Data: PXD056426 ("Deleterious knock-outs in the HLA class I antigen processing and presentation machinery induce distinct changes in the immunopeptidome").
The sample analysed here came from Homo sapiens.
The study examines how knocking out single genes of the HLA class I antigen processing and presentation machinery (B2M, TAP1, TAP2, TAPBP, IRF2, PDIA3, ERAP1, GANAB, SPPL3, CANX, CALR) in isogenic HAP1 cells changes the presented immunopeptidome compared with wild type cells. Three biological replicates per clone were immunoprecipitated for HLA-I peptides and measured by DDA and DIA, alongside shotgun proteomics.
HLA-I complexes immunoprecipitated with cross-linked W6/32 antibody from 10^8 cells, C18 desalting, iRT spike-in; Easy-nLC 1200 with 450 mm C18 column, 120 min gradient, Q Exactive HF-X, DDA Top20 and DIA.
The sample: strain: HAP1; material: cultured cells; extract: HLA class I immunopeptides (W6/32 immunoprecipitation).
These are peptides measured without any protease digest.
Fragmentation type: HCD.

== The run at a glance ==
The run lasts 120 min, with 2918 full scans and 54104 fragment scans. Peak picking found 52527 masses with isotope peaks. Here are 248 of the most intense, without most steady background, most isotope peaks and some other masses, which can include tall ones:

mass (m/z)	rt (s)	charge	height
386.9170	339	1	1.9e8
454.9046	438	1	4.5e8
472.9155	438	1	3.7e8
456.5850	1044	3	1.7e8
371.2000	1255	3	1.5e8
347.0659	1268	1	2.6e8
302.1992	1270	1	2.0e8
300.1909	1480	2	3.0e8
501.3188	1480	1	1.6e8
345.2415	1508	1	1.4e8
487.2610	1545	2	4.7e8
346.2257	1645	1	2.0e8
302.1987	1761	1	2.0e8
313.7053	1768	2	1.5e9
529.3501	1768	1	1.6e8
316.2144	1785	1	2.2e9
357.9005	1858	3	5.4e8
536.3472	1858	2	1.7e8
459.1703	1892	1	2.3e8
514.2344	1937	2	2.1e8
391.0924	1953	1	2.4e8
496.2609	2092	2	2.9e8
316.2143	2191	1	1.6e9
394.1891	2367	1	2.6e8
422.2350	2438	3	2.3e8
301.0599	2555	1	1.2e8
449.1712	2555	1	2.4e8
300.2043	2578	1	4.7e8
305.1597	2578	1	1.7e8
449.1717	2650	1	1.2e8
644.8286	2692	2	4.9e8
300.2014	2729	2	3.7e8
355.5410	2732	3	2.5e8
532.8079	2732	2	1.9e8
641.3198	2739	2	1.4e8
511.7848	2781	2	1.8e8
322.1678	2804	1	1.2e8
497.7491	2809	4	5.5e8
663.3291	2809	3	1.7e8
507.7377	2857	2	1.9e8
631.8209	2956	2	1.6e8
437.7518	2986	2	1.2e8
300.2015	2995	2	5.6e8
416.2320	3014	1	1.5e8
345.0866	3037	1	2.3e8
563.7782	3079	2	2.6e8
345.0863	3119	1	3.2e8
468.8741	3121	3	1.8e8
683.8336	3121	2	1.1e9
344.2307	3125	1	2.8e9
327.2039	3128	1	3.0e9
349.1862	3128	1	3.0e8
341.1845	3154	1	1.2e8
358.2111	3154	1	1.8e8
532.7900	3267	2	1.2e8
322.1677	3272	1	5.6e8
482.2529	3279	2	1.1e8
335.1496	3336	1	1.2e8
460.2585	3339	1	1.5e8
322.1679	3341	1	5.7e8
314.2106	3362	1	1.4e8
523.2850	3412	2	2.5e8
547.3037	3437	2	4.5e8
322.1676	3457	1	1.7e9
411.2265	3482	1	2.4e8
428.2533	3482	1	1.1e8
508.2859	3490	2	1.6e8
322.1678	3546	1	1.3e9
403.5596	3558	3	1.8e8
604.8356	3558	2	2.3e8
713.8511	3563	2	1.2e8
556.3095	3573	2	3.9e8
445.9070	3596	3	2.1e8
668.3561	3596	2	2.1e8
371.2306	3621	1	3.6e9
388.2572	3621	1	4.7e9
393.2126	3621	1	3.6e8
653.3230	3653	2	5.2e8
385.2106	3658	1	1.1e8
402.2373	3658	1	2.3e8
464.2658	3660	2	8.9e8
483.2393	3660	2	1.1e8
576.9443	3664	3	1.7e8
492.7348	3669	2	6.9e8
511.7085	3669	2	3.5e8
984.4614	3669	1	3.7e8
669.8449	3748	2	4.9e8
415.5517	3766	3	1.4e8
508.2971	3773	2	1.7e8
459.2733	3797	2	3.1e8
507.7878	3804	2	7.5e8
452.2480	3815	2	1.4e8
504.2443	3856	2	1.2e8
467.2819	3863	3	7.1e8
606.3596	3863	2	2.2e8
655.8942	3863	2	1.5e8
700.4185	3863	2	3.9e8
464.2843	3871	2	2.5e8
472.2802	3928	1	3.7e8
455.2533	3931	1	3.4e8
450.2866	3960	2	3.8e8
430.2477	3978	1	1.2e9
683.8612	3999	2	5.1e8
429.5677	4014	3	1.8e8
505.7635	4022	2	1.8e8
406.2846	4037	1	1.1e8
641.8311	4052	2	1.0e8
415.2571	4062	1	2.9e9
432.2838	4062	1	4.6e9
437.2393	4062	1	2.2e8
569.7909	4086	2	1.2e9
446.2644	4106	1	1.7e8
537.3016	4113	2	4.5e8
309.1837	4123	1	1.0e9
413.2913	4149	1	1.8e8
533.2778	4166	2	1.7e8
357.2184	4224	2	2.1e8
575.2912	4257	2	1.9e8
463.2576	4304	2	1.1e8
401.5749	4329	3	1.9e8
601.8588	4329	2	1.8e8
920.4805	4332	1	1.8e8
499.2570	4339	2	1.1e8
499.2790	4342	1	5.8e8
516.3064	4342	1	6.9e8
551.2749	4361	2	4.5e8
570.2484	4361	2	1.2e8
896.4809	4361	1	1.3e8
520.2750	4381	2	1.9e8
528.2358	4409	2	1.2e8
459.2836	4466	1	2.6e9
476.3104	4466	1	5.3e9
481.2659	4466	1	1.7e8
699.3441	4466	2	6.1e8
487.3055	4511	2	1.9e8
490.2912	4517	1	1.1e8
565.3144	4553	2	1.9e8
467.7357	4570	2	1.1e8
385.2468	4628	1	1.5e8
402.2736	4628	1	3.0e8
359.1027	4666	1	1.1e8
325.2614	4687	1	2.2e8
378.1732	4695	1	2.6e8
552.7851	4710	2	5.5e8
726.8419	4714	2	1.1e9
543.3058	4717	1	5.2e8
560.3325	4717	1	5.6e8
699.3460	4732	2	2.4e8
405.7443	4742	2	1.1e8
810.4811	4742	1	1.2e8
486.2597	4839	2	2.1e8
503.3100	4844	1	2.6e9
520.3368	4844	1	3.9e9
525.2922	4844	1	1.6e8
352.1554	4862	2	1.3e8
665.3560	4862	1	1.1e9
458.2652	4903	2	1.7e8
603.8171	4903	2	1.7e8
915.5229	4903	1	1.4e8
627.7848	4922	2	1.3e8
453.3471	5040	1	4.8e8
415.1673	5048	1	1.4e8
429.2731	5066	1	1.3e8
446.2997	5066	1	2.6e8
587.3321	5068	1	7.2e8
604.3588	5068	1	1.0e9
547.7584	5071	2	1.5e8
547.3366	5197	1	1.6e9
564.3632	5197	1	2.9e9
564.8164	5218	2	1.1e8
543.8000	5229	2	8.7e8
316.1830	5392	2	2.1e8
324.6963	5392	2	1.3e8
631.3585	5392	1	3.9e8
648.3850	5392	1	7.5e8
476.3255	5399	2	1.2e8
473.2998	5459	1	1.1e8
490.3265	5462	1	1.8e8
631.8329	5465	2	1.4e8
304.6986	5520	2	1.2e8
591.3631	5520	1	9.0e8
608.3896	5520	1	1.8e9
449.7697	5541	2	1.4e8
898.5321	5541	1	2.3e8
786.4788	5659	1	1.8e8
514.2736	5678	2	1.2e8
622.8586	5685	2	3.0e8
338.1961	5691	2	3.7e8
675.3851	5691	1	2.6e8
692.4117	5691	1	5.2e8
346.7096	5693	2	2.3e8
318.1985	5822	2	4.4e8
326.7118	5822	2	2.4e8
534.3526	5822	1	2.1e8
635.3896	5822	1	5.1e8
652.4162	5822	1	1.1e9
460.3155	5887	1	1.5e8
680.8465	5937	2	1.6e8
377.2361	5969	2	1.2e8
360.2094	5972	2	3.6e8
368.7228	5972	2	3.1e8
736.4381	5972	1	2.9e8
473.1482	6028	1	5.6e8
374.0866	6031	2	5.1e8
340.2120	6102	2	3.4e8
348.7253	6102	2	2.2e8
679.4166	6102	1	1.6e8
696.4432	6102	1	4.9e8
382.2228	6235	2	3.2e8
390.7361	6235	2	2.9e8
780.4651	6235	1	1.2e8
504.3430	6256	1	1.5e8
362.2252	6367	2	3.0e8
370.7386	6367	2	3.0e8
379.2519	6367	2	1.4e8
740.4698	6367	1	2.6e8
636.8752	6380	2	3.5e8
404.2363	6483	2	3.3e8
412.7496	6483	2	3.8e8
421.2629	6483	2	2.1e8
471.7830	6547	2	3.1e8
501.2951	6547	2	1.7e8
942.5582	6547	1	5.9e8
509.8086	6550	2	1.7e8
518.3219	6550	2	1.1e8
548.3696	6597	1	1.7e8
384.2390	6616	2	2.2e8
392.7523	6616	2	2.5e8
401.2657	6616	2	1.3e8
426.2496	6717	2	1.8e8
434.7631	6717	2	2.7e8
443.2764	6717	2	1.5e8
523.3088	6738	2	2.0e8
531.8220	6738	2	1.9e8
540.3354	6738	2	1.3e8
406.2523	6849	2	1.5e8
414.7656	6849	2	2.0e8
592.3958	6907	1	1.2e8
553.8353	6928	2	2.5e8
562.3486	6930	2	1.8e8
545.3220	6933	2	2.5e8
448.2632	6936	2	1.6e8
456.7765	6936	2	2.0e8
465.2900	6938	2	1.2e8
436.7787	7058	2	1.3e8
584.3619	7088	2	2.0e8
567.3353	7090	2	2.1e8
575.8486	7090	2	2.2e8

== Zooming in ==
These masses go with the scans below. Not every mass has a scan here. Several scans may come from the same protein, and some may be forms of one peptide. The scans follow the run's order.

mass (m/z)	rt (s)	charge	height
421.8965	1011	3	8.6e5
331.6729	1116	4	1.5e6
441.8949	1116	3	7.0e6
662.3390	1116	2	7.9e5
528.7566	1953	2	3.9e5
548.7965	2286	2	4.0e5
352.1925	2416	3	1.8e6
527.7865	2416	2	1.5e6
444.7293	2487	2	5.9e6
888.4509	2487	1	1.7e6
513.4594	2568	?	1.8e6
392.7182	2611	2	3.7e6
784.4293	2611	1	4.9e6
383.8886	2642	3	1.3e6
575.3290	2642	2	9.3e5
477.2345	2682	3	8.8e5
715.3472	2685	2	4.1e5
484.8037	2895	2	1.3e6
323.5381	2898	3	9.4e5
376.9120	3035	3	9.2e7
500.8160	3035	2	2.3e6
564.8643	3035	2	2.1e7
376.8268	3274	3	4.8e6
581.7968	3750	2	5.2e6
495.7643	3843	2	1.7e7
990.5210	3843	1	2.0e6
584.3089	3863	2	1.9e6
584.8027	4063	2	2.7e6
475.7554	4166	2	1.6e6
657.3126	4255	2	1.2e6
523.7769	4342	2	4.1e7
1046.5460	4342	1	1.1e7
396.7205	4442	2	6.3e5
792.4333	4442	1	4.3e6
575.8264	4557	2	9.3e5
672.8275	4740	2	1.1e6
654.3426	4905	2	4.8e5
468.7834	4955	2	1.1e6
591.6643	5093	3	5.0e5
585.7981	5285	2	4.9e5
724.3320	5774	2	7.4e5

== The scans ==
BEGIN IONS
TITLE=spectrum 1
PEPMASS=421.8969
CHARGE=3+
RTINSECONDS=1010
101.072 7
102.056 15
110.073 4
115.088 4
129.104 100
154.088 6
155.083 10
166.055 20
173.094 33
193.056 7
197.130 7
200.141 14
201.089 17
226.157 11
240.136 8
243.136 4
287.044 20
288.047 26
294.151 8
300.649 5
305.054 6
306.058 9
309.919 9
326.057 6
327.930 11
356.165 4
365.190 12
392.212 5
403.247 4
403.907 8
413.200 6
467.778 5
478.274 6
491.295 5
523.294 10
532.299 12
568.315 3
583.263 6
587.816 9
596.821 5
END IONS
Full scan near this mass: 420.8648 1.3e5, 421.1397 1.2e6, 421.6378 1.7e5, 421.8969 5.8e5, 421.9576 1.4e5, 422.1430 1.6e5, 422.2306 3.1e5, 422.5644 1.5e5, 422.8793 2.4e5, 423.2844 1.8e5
Proposed sequence: AEEKAKEIAKM[Oxidation]
Posterior probability: 99%
Source protein: MORF4 family-associated protein 1-like 1 (MRFAP1L1, Q96HT8) (or a close relative)
Peak identities:
173.094	a2+
166.055	y1+
201.089	b2+
102.056	imm E
365.190	y3+
532.299	y9++
523.294	y9-H2O++
587.816	y10-H2O++
294.151	y2+
478.274	y4+
596.821	y10++
467.778	y8++

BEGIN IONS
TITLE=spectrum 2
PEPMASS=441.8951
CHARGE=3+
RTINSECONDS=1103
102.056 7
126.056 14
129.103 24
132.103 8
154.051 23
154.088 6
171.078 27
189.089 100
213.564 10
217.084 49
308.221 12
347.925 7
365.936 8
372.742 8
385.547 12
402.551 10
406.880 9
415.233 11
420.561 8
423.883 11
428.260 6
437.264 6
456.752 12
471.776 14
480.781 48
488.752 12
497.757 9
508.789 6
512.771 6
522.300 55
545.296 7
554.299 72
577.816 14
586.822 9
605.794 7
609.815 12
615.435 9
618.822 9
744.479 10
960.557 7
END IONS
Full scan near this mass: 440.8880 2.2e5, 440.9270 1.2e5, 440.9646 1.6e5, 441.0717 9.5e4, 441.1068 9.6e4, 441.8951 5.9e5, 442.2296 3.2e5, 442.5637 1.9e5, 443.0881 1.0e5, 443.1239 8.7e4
Proposed sequence: SEM[Oxidation]SEEKRAKL
Posterior probability: 99%
Source protein: U2 snRNP-associated SURP motif-containing protein (U2SURP, O15042)
Peak identities:
189.089	a2+
554.299	y9++
522.300	y9-CH4SO++
217.084	b2+
480.781	y8++
471.776	y8-H2O++
609.815	y10-H2O++
308.221	y5++
744.479	y6+
615.435	y5+
586.822	y10-CH4SO++
618.822	y10++
132.103	y1+
420.561	precursor-CH4SO+++
372.742	y6++
102.056	imm E
960.557	y8+
545.296	y9-H2O++
428.260	y7-H2O++
437.264	y7++

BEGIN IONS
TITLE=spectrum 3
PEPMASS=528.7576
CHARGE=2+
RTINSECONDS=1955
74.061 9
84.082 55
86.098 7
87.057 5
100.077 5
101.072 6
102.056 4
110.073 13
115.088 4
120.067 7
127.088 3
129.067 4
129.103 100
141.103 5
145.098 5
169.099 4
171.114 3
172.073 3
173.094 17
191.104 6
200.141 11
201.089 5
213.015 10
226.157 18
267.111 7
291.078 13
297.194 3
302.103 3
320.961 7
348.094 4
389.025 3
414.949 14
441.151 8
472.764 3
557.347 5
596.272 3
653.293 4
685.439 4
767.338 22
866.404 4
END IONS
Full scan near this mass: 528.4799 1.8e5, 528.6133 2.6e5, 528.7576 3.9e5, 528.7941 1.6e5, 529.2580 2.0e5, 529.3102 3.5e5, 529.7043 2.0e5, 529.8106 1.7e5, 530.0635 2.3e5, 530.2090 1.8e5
Proposed sequence: HEISEGNVAT
Posterior probability: 99%
Source protein: SWI/SNF complex subunit SMARCC1 (SMARCC1, Q92922)
Peak identities:
767.338	b7+
173.094	y2-H2O+
110.073	imm H
74.061	imm T
86.098	imm L/I
120.067	y1+
267.111	b2+
191.104	y2+
87.057	imm N
102.056	y1-H2O+
653.293	b6+
866.404	b8+
596.272	b5+

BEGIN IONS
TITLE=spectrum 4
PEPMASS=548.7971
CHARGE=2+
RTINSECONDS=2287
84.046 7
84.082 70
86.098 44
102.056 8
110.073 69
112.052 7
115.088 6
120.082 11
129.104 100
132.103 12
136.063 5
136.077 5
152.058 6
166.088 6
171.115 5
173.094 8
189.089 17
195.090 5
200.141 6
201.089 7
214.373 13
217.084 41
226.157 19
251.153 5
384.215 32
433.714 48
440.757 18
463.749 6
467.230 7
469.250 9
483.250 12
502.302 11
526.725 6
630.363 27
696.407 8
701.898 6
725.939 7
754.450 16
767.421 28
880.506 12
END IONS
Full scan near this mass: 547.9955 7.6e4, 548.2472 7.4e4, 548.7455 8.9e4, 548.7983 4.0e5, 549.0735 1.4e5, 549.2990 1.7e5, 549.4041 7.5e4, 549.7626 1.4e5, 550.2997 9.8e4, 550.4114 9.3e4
Proposed sequence: SELHQRDVL
Posterior probability: 99%
Source protein: Tubulin-specific chaperone C (TBCC, Q15814)
Peak identities:
110.073	imm H
433.714	b7++
86.098	imm L/I
217.084	b2+
384.215	y6++
767.421	y6+
630.363	y5+
440.757	y7++
189.089	a2+
483.250	b8++
880.506	y7+
132.103	y1+
502.302	y4+
102.056	imm E
84.046	imm E-H2O
467.230	b4+
251.153	internal-LH

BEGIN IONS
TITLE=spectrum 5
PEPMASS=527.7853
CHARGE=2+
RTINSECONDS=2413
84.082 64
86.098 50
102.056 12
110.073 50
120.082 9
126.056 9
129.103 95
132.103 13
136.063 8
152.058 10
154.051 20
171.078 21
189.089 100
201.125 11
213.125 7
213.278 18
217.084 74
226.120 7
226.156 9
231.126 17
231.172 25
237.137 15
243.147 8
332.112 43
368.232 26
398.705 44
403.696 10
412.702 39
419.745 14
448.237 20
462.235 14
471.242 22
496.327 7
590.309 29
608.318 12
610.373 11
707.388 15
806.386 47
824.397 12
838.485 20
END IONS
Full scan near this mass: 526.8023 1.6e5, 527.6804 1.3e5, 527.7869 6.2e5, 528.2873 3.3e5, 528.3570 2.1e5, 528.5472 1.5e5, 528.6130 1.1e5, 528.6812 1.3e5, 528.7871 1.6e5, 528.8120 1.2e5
Proposed sequence: SEDLNKHVL
Posterior probability: 99%
Source protein: Zinc finger protein 217 (ZNF217, O75362)
Peak identities:
189.089	a2+
217.084	b2+
84.082	imm K-NH3
110.073	imm H
86.098	imm L/I
806.386	b7-H2O+
332.112	b3+
412.702	b7++
368.232	y3+
231.172	y2+
838.485	y7+
237.137	internal-HV
462.235	b8++
419.745	y7++
132.103	y1+
824.397	b7+
102.056	imm E
610.373	y5+
403.696	b7-H2O++
243.147	internal-NK
496.327	y4+

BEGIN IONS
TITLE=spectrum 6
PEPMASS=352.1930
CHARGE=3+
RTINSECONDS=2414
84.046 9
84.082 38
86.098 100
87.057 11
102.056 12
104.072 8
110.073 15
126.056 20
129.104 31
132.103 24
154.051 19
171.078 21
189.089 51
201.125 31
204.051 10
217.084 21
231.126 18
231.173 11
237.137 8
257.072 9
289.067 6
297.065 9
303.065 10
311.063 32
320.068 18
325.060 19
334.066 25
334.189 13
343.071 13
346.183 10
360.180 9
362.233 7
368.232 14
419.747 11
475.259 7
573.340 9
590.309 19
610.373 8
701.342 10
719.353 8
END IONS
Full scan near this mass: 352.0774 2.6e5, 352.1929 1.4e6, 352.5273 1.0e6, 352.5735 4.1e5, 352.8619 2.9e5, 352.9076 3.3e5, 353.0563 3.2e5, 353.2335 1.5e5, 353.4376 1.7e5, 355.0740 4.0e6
The same neutral mass as scan 5, in a different charge state and at about the same time. The peaks in common include that scan's b2+, y1+, y2+, y3+, y5+ and y7++.
Proposed sequence: SEDLNKHVL
Posterior probability: 99%
Source protein: Zinc finger protein 217 (ZNF217, O75362)
Peak identities:
86.098	imm L/I
189.089	a2+
84.082	imm K-NH3
132.103	y1+
217.084	b2+
110.073	imm H
368.232	y3+
102.056	imm E
231.173	y2+
87.057	imm N
419.747	y7++
84.046	imm E-H2O
610.373	y5+
362.233	y6++
475.259	y8-H2O++

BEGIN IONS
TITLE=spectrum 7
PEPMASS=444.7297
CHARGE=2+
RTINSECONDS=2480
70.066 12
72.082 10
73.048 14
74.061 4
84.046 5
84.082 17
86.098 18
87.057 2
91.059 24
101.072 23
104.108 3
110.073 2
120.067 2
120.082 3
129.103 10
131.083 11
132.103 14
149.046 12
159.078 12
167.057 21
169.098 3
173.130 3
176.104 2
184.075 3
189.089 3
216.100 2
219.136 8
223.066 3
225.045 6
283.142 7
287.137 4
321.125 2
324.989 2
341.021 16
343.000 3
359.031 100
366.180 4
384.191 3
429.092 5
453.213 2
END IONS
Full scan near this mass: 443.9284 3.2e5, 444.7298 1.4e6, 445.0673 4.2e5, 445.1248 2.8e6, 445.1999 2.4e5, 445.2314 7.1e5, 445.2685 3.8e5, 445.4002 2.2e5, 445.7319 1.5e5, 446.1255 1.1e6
Proposed sequence: SAQPANTSL
Posterior probability: 95%
Source protein: Pumilio homolog 1 (PUM1, Q14671)
Peak identities:
101.072	imm Q
86.098	imm L/I
132.103	y1+
159.078	b2+
70.066	imm P
131.083	a2+
219.136	y2+
283.142	internal-PAN
84.046	imm Q-NH3
74.061	imm T
287.137	b3+
366.180	b4-H2O+
384.191	b4+
87.057	imm N

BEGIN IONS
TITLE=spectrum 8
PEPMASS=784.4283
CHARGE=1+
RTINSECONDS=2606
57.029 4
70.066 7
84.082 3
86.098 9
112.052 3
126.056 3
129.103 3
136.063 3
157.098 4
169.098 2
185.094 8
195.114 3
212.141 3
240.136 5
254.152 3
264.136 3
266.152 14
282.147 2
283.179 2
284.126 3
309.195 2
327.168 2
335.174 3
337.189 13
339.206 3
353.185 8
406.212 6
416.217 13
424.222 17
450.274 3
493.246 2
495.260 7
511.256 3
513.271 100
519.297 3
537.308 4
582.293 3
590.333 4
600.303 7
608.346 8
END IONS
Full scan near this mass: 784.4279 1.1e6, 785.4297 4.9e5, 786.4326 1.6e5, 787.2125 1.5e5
Proposed sequence: LASPPAASA
Posterior probability: 99%
Source protein: Transmembrane protein 59-like (TMEM59L, Q9UK28)
Peak identities:
513.271	y6+
424.222	internal-PPAAS
266.152	internal-PPA
416.217	y5+
337.189	internal-PPAA
86.098	imm L/I
185.094	internal-SP
608.346	b7+
353.185	internal-ASPP
70.066	imm P
600.303	y7+
495.260	y6-H2O+
240.136	internal-PAA
537.308	b6+
157.098	internal-SP-CO
590.333	b7-H2O+
264.136	internal-SPP-H2O
519.297	b6-H2O+
582.293	y7-H2O+
195.114	internal-PP
327.168	internal-PAAS
282.147	internal-SPP
169.098	internal-PA

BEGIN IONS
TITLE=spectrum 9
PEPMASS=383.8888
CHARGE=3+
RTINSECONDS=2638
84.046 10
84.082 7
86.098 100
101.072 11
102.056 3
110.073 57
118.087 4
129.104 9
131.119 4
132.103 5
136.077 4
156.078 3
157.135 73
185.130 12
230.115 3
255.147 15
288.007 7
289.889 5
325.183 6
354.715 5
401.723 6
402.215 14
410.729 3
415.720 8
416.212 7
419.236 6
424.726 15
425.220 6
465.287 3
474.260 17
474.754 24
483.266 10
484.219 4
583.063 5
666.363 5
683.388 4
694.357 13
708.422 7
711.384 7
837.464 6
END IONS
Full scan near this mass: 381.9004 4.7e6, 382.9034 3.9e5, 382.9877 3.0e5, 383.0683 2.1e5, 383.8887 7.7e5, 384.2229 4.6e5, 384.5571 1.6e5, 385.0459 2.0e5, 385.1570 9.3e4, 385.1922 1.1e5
Proposed sequence: ALQESRPLHV
Posterior probability: 99%
Source protein: Exopolyphosphatase PRUNE1 (PRUNE1, Q86TP1)
Peak identities:
86.098	imm L/I
157.135	a2+
110.073	imm H
474.754	y8-NH3++
474.260	y8-H2O++
255.147	y2+
185.130	b2+
101.072	imm Q
84.046	imm E-H2O
483.266	y8++
708.422	y6+
837.464	y7+
419.236	y7++
354.715	y6++
118.087	y1+
102.056	imm E
465.287	y4+

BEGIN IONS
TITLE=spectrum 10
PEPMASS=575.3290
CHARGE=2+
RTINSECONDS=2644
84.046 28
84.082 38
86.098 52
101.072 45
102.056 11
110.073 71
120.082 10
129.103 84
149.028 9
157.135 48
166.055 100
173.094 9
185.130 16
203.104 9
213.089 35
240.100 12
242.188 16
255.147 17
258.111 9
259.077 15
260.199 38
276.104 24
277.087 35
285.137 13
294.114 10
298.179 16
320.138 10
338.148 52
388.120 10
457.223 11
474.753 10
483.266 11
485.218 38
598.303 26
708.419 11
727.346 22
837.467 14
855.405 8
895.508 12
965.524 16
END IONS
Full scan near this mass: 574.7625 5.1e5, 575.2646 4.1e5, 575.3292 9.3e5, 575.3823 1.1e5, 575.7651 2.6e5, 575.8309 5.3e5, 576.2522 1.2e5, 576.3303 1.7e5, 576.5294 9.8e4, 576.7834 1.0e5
The same neutral mass as scan 9, at another charge and at about the same time. The peaks in common include that scan's b2+, y2+, y6+, y7+ and y8++.
Proposed sequence: ALQESRPLHV
Posterior probability: 90%
Source protein: Exopolyphosphatase PRUNE1 (PRUNE1, Q86TP1)
Peak identities:
110.073	imm H
86.098	imm L/I
157.135	a2+
101.072	imm Q
84.046	imm E-H2O
255.147	y2+
965.524	y8+
185.130	b2+
837.467	y7+
895.508	b8+
102.056	imm E
708.419	y6+
483.266	y8++
474.753	y8-NH3++
Another precursor seems to contribute: AEHFLEQQM[Oxidation]/2 at m/z 574.76, with y1+ 166.055, y2+ 294.114, b3+ 338.148, b4+ 485.218, b5+ 598.303, b6+ 727.346, b7+ 855.405

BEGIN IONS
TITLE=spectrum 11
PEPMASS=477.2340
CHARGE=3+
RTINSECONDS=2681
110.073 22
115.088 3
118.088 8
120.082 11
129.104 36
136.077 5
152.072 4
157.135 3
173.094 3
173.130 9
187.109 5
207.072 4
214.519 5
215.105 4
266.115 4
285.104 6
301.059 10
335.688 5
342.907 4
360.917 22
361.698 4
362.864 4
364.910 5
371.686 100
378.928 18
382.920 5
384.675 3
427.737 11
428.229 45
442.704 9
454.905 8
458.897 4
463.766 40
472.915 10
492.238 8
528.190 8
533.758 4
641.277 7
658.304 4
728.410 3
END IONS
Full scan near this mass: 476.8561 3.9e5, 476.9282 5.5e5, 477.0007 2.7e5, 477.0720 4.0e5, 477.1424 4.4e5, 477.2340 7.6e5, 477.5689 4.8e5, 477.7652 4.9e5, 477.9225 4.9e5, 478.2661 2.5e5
Proposed sequence: HM[Oxidation]QDLKDVTNNV
Posterior probability: 99%
Source protein: Septin-7 (SEPTIN7, Q16181)
Peak identities:
110.073	imm H
442.704	b7++
118.088	y1+
528.190	b4+
492.238	b8++
641.277	b5+
285.104	b2+
533.758	b9-H2O++
215.105	y2-NH3+

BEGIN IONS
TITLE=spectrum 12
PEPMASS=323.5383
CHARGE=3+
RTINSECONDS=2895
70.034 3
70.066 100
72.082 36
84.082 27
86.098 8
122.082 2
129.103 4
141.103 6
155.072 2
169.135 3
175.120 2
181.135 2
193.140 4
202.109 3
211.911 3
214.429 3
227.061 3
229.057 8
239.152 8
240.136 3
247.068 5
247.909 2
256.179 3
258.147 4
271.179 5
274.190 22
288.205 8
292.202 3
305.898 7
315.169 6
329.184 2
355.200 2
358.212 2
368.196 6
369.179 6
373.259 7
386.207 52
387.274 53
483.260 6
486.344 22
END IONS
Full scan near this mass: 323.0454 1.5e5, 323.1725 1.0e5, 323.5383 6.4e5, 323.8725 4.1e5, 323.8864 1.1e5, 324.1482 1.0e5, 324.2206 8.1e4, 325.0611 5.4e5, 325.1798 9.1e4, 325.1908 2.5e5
Proposed sequence: KEAGPVVRL
Posterior probability: 90%
Runners-up: LGSQPVVLR 10%
Another sequence also explains some of the peaks.
Source protein: Disks large homolog 3 (DLG3, Q92796)
Peak identities under the best match:
70.066	imm P
387.274	y3+
386.207	b4+
72.082	imm V
84.082	imm K-NH3
486.344	y4+
86.098	imm L/I
288.205	y2+
483.260	b5+
368.196	b4-H2O+
369.179	b4-NH3+
271.179	y2-NH3+
258.147	b2+
256.179	internal-VR
292.202	y5++
240.136	b2-H2O+
358.212	a4+
329.184	b3+

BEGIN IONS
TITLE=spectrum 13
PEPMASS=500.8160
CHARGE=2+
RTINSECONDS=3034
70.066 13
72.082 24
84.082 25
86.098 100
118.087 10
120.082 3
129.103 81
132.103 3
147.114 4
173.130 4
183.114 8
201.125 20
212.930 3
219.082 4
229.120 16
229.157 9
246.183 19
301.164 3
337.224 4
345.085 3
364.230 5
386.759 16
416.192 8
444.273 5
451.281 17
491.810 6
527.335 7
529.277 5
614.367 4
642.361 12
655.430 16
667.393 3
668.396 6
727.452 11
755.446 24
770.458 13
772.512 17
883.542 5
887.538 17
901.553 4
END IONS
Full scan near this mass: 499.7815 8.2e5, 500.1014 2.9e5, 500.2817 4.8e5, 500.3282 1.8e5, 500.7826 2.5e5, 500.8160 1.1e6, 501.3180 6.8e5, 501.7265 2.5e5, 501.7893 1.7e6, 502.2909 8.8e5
Proposed sequence: LDGSRLIKV
Posterior probability: 99%
Source protein: Small ribosomal subunit protein eS7 (RPS7, P62081)
Peak identities:
86.098	imm L/I
84.082	imm K-NH3
755.446	b7+
72.082	imm V
201.125	a2+
246.183	y2+
887.538	y8+
772.512	y7+
229.120	b2+
386.759	y7++
642.361	b6+
727.452	a7+
118.087	y1+
229.157	y2-NH3+
416.192	internal-DGSR
491.810	precursor-H2O++
529.277	b5+
444.273	y8++
883.542	b8+
614.367	a6+
301.164	internal-GSR

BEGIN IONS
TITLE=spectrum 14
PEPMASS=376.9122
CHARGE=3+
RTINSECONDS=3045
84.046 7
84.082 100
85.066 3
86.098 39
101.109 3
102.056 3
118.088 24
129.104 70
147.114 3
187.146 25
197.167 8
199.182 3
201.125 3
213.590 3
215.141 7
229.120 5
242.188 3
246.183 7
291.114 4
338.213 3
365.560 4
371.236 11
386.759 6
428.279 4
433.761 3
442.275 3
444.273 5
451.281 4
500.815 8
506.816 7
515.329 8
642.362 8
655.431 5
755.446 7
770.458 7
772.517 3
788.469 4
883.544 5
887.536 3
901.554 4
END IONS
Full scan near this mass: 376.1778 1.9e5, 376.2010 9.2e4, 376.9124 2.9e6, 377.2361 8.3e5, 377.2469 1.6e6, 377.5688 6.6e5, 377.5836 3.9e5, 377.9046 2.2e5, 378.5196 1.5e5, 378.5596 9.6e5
Compared with scan 13, this peptide measures about 128.10 Da heavier. Shared peaks include scan 13's y1+, y2+, y7+, y7++, y8+ and y8++. Moved by the same mass: scan 13's b6+ to 770.458 (b7+ here), b7+ to 883.544 (b8+ here).
Proposed sequence: KLDGSRLIKV
Posterior probability: 99%
Source protein: Small ribosomal subunit protein eS7 (RPS7, P62081)
Peak identities:
84.082	imm K-NH3
86.098	imm L/I
118.088	y1+
371.236	precursor-NH3+++
500.815	y9++
246.183	y2+
770.458	b7+
386.759	y7++
444.273	y8++
883.544	b8+
442.275	b8++
772.517	y7+
887.536	y8+
433.761	b8-NH3++
242.188	b2+
101.109	a1+

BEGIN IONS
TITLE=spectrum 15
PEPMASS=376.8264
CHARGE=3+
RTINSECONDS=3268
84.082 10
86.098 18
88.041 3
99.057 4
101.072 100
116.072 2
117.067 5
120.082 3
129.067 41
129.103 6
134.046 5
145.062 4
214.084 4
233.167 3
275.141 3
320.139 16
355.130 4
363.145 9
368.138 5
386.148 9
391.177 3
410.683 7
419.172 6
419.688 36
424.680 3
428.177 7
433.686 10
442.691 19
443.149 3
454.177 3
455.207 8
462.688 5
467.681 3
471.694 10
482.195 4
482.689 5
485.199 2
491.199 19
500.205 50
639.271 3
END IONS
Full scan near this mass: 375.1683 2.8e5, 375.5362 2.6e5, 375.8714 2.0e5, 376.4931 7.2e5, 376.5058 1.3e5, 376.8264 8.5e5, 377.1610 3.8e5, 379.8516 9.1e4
Proposed sequence: DM[Oxidation]VEFQAGSE
Posterior probability: 60%
Runners-up: anything else 40%
Source protein: Zinc finger FYVE domain-containing protein 16 (ZFYVE16, Q7Z3T8), if the peptide is right
Peak identities:
101.072	imm Q
491.199	b4+
363.145	y4+
88.041	a1+
120.082	imm F

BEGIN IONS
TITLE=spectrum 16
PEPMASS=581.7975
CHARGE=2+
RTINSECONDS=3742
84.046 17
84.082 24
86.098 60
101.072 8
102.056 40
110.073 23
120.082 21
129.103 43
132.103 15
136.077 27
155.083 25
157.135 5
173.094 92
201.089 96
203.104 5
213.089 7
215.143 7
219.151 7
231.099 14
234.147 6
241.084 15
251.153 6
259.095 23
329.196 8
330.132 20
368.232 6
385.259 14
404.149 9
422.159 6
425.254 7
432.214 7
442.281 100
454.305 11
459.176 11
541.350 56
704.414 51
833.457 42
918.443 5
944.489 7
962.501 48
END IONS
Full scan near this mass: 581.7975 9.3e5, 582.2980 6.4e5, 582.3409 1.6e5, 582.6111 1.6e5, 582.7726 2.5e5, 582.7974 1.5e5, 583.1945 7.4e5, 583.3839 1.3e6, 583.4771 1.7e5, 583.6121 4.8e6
Proposed sequence: AEEEYVGPRL
Posterior probability: 99%
Source protein: Bystin (BYSL, Q13895)
Peak identities:
442.281	y4+
201.089	b2+
173.094	a2+
86.098	imm L/I
541.350	y5+
704.414	y6+
962.501	y8+
833.457	y7+
102.056	imm E
136.077	imm Y
155.083	internal-GP
259.095	internal-EE
330.132	b3+
84.046	imm E-H2O
132.103	y1+
241.084	internal-EE-H2O
385.259	y3+
231.099	internal-EE-CO
459.176	b4+
404.149	internal-EEY-H2O
425.254	y4-NH3+
944.489	y8-H2O+
422.159	internal-EEY
368.232	y3-NH3+

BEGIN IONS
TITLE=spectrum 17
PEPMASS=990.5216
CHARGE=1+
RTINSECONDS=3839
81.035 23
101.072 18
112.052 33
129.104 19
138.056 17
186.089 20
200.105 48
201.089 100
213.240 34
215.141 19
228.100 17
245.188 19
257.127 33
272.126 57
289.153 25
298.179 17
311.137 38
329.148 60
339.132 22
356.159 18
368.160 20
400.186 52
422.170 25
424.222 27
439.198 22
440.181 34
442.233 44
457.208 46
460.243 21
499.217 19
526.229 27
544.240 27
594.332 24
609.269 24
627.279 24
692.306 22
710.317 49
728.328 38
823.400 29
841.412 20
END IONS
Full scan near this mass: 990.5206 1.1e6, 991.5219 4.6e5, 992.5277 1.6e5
Proposed sequence: AEAQGSTTLL
Posterior probability: 99%
Source protein: Nuclear pore membrane glycoprotein 210 (NUP210, Q8TEM1)
Peak identities:
201.089	b2+
329.148	internal-EAQ
272.126	b3+
400.186	b4+
457.208	b5+
311.137	internal-EAQ-H2O
728.328	b8-H2O+
440.181	b5-NH3+
257.127	internal-AQG
544.240	b6+
526.229	b6-H2O+
627.279	b7-H2O+
439.198	b5-H2O+
841.412	b9-H2O+
245.188	y2+
101.072	imm Q

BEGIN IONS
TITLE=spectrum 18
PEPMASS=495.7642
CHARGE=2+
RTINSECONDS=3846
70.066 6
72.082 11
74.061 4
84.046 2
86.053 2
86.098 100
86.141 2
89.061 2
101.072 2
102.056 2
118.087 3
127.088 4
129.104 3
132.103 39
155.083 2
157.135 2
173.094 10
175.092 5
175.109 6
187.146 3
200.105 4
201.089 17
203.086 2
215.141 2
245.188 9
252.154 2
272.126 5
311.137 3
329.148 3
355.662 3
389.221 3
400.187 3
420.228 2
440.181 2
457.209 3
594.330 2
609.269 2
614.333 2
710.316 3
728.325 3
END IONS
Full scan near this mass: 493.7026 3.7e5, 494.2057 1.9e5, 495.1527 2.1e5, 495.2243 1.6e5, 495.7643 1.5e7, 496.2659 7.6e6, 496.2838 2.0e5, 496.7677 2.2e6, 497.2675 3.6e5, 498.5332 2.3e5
The same neutral mass as scan 17, in a different charge state and at about the same time. Recurring here: that scan's b2+, b3+, b4+, b5+ and y2+.
Proposed sequence: AEAQGSTTLL
Posterior probability: 99%
Source protein: Nuclear pore membrane glycoprotein 210 (NUP210, Q8TEM1)
Peak identities:
86.098	imm L/I
132.103	y1+
201.089	b2+
173.094	a2+
245.188	y2+
272.126	b3+
74.061	imm T
200.105	internal-AQ
329.148	internal-EAQ
728.325	b8-H2O+
311.137	internal-EAQ-H2O
400.187	b4+
187.146	internal-TL-CO
457.209	b5+
101.072	imm Q
102.056	imm E
215.141	internal-TL
440.181	b5-NH3+
84.046	imm E-H2O

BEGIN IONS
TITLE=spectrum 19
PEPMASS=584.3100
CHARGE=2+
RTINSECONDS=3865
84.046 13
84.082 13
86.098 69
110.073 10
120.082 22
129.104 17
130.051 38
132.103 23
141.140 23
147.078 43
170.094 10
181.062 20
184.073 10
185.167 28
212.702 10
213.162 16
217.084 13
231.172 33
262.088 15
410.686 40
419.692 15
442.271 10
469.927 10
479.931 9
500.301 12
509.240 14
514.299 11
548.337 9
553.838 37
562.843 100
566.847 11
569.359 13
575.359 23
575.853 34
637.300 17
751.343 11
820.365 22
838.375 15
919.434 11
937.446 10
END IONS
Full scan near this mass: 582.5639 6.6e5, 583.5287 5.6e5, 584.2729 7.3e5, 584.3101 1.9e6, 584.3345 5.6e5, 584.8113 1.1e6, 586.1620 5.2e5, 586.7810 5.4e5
Proposed sequence: HEEIQNSVVL
Posterior probability: 99%
Source protein: Zinc finger FYVE domain-containing protein 16 (ZFYVE16, Q7Z3T8)
Peak identities:
86.098	imm L/I
410.686	b7-H2O++
231.172	y2+
132.103	y1+
820.365	b7-H2O+
637.300	b5+
213.162	y2-H2O+
419.692	b7++
838.375	b7+
509.240	b4+
84.046	imm E-H2O
919.434	b8-H2O+
751.343	b6+
110.073	imm H
937.446	b8+

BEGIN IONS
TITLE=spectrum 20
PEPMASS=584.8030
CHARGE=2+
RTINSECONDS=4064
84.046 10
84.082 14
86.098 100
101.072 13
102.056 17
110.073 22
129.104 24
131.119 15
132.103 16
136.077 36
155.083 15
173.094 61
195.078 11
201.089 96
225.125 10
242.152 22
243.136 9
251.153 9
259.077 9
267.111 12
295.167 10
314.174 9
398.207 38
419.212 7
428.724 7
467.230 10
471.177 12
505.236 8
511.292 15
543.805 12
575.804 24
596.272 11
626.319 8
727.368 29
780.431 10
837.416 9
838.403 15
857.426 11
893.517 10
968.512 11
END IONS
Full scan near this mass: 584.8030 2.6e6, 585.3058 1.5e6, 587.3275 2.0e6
Proposed sequence: AELQTDIHEL
Posterior probability: 99%
Source protein: Plexin-A1 (PLXNA1, Q9UIW2) (or a close relative)
Peak identities:
86.098	imm L/I
201.089	b2+
173.094	a2+
398.207	y3+
727.368	y6+
110.073	imm H
242.152	internal-LQ
102.056	imm E
132.103	y1+
511.292	y4+
838.403	y7-NH3+
101.072	imm Q
267.111	internal-HE
968.512	y8+
84.046	imm E-H2O
467.230	internal-TDIH
251.153	internal-IH
243.136	y2-H2O+
314.174	b3+
837.416	y7-H2O+
626.319	y5+
419.212	y7-H2O++

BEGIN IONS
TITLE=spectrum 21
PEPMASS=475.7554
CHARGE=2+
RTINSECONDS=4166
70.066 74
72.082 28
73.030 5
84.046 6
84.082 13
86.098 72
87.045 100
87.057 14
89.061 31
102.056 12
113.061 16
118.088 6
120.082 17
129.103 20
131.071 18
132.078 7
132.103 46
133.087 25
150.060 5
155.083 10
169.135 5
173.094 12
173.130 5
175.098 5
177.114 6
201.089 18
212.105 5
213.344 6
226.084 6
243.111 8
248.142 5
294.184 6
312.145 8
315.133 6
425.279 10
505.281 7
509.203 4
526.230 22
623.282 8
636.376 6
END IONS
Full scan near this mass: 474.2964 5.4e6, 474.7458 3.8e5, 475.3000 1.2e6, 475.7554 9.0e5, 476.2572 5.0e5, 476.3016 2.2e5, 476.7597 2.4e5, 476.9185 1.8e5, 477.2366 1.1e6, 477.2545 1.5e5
Proposed sequence: AENPGGPPVL
Posterior probability: 99%
Source protein: Zinc finger protein 362 (ZNF362, Q5T0B9)
Peak identities:
70.066	imm P
86.098	imm L/I
132.103	y1+
72.082	imm V
526.230	b6+
201.089	b2+
87.057	imm N
102.056	imm E
173.094	a2+
425.279	y4+
155.083	internal-PG
623.282	b7+
505.281	internal-PGGPPV
315.133	b3+
84.046	imm E-H2O
294.184	internal-PPV
636.376	y7+
212.105	internal-NP
509.203	b6-NH3+

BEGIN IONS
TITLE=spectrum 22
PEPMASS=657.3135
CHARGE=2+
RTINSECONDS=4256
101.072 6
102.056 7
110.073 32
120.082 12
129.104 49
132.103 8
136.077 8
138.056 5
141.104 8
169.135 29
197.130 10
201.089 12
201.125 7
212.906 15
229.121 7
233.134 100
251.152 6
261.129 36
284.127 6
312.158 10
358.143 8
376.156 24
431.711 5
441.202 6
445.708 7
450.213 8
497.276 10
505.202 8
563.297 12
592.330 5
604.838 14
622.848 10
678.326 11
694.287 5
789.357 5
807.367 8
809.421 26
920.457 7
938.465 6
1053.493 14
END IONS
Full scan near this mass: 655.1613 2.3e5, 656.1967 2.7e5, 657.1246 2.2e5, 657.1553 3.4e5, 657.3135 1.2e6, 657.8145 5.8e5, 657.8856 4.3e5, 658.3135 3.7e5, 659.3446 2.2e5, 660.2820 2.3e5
Proposed sequence: M[Oxidation]LDEPTNHLDL
Posterior probability: 99%
Source protein: ATP-binding cassette sub-family F member 1 (ABCF1, Q8NE71)
Peak identities:
233.134	a2+
261.129	b2+
110.073	imm H
809.421	y7+
376.156	b3+
1053.493	y9+
563.297	internal-PTNHL
678.326	internal-PTNHLD
312.158	b3-CH4SO+
197.130	b2-CH4SO+
497.276	y4+
450.213	internal-PTNH
505.202	b4+
132.103	y1+
358.143	b3-H2O+
920.457	y8-H2O+
229.121	y2-H2O+
102.056	imm E
441.202	b4-CH4SO+
938.465	y8+
251.152	internal-HL

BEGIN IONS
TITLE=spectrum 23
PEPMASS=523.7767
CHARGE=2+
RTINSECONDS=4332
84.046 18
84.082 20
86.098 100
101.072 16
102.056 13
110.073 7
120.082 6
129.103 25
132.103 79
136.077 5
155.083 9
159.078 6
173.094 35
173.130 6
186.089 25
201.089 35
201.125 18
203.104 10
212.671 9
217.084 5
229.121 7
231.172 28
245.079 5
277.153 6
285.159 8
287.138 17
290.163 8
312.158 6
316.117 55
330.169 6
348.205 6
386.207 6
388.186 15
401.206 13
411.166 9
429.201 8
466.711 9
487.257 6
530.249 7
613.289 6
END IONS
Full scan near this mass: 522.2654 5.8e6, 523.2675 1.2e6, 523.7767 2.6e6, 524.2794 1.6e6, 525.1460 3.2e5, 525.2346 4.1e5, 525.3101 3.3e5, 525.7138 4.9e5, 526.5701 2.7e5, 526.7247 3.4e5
Proposed sequence: AEDITTGQVL
Posterior probability: 99%
Source protein: Nuclear pore membrane glycoprotein 210 (NUP210, Q8TEM1)
Peak identities:
86.098	imm L/I
132.103	y1+
316.117	b3+
173.094	a2+
201.089	b2+
231.172	y2+
186.089	internal-GQ
201.125	internal-DI-CO
84.046	imm E-H2O
287.138	internal-TGQ
101.072	imm Q
388.186	internal-TTGQ
401.206	a4+
102.056	imm E
203.104	internal-TT
429.201	b4+
285.159	internal-GQV
530.249	b5+
229.121	internal-DI
330.169	internal-DIT
613.289	b6-H2O+
159.078	internal-TG
312.158	internal-DIT-H2O
386.207	internal-TGQV
245.079	internal-ED
217.084	internal-ED-CO

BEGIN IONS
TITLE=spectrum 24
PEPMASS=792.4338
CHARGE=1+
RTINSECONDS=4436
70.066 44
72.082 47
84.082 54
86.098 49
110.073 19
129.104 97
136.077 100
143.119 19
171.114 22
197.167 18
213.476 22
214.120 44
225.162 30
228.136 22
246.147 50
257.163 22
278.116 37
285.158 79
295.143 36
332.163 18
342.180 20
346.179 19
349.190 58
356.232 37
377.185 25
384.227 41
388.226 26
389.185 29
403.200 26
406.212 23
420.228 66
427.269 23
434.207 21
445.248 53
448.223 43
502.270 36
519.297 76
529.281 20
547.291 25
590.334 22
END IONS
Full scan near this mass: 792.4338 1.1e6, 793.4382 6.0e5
Proposed sequence: GLYGGVAGV
Posterior probability: 90%
Runners-up: NVAVYNL 10%
Another sequence also explains some of the peaks.
Source protein: LanC-like protein 3 (LANCL3, Q6ZV70)
Peak identities under the best match:
136.077	imm Y
285.158	internal-GGVA
519.297	a6+
420.228	a5+
246.147	y3+
86.098	imm L/I
72.082	imm V
214.120	internal-GGV
448.223	b5+
278.116	internal-YGG
547.291	b6+
377.185	internal-YGGV
171.114	b2+
228.136	y3-H2O+
529.281	b6-H2O+
143.119	a2+

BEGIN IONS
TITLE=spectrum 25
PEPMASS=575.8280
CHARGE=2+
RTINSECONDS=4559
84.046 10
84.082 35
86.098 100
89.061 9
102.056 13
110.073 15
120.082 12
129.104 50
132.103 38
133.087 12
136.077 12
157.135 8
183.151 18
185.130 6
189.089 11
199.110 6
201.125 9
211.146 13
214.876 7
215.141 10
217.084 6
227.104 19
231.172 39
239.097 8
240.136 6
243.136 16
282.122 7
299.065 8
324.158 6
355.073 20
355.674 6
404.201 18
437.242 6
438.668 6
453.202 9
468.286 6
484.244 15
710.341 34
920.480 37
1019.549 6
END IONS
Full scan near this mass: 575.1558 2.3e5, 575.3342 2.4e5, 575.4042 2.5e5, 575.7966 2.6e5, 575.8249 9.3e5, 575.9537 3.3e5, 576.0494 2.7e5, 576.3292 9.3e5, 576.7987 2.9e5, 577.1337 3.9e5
Proposed sequence: KEPEPEPIVL
Posterior probability: 99%
Source protein: Protein FAM83G (FAM83G, A6ND36)
Peak identities:
86.098	imm L/I
231.172	y2+
132.103	y1+
920.480	b8+
84.082	imm K-NH3
710.341	b6+
227.104	internal-EP
183.151	internal-PI-CO
404.201	b7++
484.244	b4+
102.056	imm E
211.146	internal-PI
84.046	imm E-H2O
453.202	internal-EPEP
324.158	internal-PEP
355.674	b6++
199.110	internal-EP-CO
240.136	b2-H2O+
1019.549	b9+
437.242	internal-PEPI

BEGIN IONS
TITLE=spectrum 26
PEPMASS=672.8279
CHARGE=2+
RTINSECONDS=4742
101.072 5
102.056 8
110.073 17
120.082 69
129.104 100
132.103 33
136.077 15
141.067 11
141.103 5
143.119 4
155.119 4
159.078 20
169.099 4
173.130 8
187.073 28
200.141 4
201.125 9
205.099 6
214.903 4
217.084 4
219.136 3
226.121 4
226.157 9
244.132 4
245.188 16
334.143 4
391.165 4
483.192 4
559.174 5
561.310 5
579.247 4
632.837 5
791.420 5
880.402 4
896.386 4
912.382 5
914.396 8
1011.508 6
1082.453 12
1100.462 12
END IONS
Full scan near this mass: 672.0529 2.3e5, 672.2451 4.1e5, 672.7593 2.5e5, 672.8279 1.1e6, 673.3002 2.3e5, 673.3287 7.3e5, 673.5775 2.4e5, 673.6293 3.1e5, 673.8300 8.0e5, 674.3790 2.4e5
Proposed sequence: GEFGYDKDTSLL
Posterior probability: 99%
Source protein: Death-associated protein kinase 1 (DAPK1, P53355)
Peak identities:
120.082	imm F
132.103	y1+
187.073	b2+
159.078	a2+
245.188	y2+
136.077	imm Y
1082.453	b10-H2O+
1100.462	b10+
201.125	internal-SL
173.130	internal-SL-CO
102.056	imm E
1011.508	y9+
205.099	internal-FG
912.382	b8+
791.420	y7+
483.192	internal-FGYD
244.132	internal-DK
334.143	b3+
391.165	b4+
217.084	internal-DT

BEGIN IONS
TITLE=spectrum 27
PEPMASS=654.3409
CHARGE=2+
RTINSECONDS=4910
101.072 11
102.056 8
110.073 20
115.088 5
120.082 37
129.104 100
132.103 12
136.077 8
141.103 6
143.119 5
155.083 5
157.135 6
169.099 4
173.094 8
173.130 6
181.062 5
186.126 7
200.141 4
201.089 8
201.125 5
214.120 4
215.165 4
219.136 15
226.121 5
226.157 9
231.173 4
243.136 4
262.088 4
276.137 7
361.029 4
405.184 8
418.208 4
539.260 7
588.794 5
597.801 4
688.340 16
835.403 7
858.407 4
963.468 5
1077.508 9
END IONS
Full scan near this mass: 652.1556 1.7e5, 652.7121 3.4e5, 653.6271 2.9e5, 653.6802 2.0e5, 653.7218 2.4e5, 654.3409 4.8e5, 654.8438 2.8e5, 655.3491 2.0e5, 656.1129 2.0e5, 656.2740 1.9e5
Proposed sequence: KEM[Oxidation]PSVFQNVL
Posterior probability: 99%
Source protein: Zinc finger protein 217 (ZNF217, O75362)
Peak identities:
120.082	imm F
688.340	b6+
132.103	y1+
101.072	imm Q
1077.508	b9+
102.056	imm E
405.184	b3+
835.403	b7+
539.260	b9++
963.468	b8+
588.794	b10++
231.173	y2+
418.208	b7++

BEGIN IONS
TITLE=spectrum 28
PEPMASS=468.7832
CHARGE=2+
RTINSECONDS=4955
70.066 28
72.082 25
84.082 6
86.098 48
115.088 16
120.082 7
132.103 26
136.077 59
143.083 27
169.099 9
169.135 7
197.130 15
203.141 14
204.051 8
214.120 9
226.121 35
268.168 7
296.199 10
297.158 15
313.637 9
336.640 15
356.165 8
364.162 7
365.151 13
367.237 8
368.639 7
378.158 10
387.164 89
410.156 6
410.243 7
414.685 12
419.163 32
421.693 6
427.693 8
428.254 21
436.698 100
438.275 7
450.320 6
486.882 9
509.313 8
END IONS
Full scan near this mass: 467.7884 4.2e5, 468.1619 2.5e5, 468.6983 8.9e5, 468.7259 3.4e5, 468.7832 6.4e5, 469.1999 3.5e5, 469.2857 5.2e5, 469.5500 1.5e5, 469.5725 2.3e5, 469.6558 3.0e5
Proposed sequence: AAAPVVPQAL
Posterior probability: 99%
Source protein: Protein-L-isoaspartate(D-aspartate) O-methyltransferase (PCMT1, P22061)
Peak identities:
86.098	imm L/I
70.066	imm P
143.083	b2+
132.103	y1+
72.082	imm V
428.254	y4+
115.088	a2+
297.158	internal-PQA
203.141	y2+
296.199	internal-PVV
214.120	b3+
367.237	internal-APVV
509.313	b6+
410.243	b5+
268.168	internal-APV

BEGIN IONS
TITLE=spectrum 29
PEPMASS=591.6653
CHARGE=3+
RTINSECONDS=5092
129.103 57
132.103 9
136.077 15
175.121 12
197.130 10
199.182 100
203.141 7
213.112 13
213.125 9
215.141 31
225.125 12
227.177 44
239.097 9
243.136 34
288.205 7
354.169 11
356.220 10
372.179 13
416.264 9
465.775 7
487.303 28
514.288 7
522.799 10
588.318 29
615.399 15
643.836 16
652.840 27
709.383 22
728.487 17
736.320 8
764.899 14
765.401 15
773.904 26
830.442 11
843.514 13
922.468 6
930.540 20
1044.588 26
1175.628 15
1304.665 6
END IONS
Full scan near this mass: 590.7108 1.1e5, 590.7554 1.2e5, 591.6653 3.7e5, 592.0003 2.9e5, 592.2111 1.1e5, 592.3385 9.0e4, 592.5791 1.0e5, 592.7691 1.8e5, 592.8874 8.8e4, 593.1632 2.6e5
Proposed sequence: LLELEMNSDLKAQLR
Posterior probability: 99%
Source protein: Small ribosomal subunit protein eS7 (RPS7, P62081)
Peak identities:
199.182	a2+
227.177	b2+
243.136	internal-LE
215.141	internal-LE-CO
588.318	y10++
487.303	y4+
652.840	y11++
773.904	y13++
1044.588	y9+
709.383	y12++
930.540	y8+
728.487	y6+
643.836	b11++
1175.628	y10+
765.401	y13-H2O++ isotope
615.399	y5+
764.899	y13-H2O++
372.179	internal-ELE
843.514	y7+
175.121	y1+
225.125	internal-LE-H2O
830.442	y14++
354.169	internal-ELE-H2O
522.799	y9++
356.220	b3+
416.264	y3+
514.288	y9-NH3++
288.205	y2+
465.775	y8++
1304.665	y11+

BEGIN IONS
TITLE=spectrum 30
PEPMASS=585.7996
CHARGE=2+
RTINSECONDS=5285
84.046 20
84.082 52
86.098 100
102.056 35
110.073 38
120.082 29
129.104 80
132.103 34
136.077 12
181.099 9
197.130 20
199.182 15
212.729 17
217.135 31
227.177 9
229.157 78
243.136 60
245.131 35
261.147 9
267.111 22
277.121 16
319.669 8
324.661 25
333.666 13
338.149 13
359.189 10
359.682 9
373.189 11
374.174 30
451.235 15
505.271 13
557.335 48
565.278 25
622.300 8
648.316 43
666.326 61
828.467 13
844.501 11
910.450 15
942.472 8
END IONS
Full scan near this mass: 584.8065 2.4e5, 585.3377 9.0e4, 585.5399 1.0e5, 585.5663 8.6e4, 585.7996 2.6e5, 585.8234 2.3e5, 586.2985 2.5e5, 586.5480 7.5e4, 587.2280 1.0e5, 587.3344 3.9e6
Proposed sequence: HEALNTPFEL
Posterior probability: 99%
Source protein: Protein NYNRIN (NYNRIN, Q9P2P1)
Peak identities:
86.098	imm L/I
666.326	b6+
243.136	y2-H2O+
648.316	b6-H2O+
110.073	imm H
245.131	internal-PF
102.056	imm E
132.103	y1+
217.135	internal-PF-CO
374.174	internal-PFE
120.082	imm F
565.278	b5+
324.661	b6-H2O++
267.111	b2+
84.046	imm E-H2O
277.121	internal-FE
910.450	b8+
451.235	b4+
338.149	b3+
505.271	y4+
333.666	b6++
373.189	b7-H2O++
261.147	y2+

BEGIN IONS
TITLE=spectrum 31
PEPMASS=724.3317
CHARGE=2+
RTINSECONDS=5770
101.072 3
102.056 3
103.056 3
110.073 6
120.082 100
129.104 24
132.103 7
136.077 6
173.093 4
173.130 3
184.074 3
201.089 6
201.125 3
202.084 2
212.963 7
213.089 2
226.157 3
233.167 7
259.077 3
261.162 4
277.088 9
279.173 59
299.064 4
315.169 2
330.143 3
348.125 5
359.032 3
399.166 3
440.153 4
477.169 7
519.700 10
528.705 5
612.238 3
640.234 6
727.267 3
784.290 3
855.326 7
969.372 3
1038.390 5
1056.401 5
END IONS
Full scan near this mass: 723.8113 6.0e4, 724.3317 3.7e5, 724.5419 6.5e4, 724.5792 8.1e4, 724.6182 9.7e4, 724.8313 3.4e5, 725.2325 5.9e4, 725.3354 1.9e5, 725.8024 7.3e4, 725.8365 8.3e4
Proposed sequence: AEM[Oxidation]EYSGANSIFL
Posterior probability: 99%
Source protein: Bystin (BYSL, Q13895)
Peak identities:
120.082	imm F
279.173	y2+
277.088	internal-EM[Oxidation]
477.169	b4+
132.103	y1+
855.326	b8+
201.089	b2+
136.077	imm Y
640.234	b5+
348.125	b3+
1038.390	b10-H2O+
1056.401	b10+
440.153	internal-M[Oxidation]EY
173.093	a2+
261.162	y2-H2O+
330.143	internal-SGAN
727.267	b6+
612.238	a5+
784.290	b7+
184.074	internal-NS-H2O
201.125	internal-SI
102.056	imm E
259.077	internal-EM[Oxidation]-H2O
173.130	internal-SI-CO
969.372	b9+
202.084	internal-NS
315.169	internal-NSI

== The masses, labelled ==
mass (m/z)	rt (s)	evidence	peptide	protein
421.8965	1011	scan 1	AEEKAKEIAKM[Oxidation]	MRFAP1L1 (or a close relative)
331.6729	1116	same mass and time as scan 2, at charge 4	SEM[Oxidation]SEEKRAKL	U2SURP
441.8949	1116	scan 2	SEM[Oxidation]SEEKRAKL	U2SURP
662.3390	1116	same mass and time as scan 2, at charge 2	SEM[Oxidation]SEEKRAKL	U2SURP
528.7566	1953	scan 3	HEISEGNVAT	SMARCC1
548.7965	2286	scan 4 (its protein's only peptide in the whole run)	SELHQRDVL	TBCC (rests on one peptide)
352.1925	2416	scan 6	SEDLNKHVL	ZNF217
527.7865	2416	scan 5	SEDLNKHVL	ZNF217
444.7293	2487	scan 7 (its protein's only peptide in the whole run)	SAQPANTSL	PUM1 (rests on one peptide)
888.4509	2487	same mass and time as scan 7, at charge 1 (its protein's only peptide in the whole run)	SAQPANTSL	PUM1 (rests on one peptide)
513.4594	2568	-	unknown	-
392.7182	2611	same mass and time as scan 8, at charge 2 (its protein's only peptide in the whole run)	LASPPAASA	TMEM59L (rests on one peptide)
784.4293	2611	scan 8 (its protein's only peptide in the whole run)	LASPPAASA	TMEM59L (rests on one peptide)
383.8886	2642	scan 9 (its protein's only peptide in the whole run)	ALQESRPLHV	PRUNE1 (rests on one peptide)
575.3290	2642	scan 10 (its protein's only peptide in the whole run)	ALQESRPLHV	PRUNE1 (rests on one peptide)
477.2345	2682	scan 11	HM[Oxidation]QDLKDVTNNV	SEPTIN7
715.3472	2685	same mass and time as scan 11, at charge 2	HM[Oxidation]QDLKDVTNNV	SEPTIN7
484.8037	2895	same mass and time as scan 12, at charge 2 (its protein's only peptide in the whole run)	KEAGPVVRL	DLG3 (rests on one peptide)
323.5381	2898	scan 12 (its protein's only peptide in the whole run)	KEAGPVVRL	DLG3 (rests on one peptide)
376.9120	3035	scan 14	KLDGSRLIKV	RPS7
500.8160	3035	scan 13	LDGSRLIKV	RPS7
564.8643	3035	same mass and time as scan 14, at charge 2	KLDGSRLIKV	RPS7
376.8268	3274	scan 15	DM[Oxidation]VEFQAGSE (uncertain)	ZFYVE16, if the peptide is right
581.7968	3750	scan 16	AEEEYVGPRL	BYSL
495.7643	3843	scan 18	AEAQGSTTLL	NUP210
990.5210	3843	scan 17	AEAQGSTTLL	NUP210
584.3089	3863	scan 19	HEEIQNSVVL	ZFYVE16
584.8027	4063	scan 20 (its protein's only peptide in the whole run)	AELQTDIHEL	PLXNA1 (or a close relative) (rests on one peptide)
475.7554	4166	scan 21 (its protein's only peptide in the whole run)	AENPGGPPVL	ZNF362 (rests on one peptide)
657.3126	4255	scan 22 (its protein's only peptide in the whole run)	M[Oxidation]LDEPTNHLDL	ABCF1 (rests on one peptide)
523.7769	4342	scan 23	AEDITTGQVL	NUP210
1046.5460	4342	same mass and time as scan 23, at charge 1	AEDITTGQVL	NUP210
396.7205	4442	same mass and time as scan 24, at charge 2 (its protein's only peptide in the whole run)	GLYGGVAGV	LANCL3 (rests on one peptide)
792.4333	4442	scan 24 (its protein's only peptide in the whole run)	GLYGGVAGV	LANCL3 (rests on one peptide)
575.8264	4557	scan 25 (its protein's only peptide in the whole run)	KEPEPEPIVL	FAM83G (rests on one peptide)
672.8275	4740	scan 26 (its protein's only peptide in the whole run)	GEFGYDKDTSLL	DAPK1 (rests on one peptide)
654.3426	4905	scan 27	KEM[Oxidation]PSVFQNVL	ZNF217
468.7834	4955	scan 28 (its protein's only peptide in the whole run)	AAAPVVPQAL	PCMT1 (rests on one peptide)
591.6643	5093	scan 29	LLELEMNSDLKAQLR	RPS7
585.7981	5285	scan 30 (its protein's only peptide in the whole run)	HEALNTPFEL	NYNRIN (rests on one peptide)
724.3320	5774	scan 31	AEM[Oxidation]EYSGANSIFL	BYSL

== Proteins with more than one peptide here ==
- Scans 5, 6 and 27: 2 peptides of Zinc finger protein 217 (ZNF217, O75362). These scans cover residues 77-85 and 577-587 of its 1048 residues.
- Scans 13, 14 and 29: 3 peptides of Small ribosomal subunit protein eS7 (RPS7, P62081). These scans cover residues 27-41 and 147-156 of its 194 residues.
- Scans 16 and 31: 2 peptides of Bystin (BYSL, Q13895). These scans cover residues 45-54 and 330-342 of its 437 residues.
- Scans 17, 18 and 23: 2 peptides of Nuclear pore membrane glycoprotein 210 (NUP210, Q8TEM1). These scans cover residues 98-107 and 612-621 of its 1887 residues.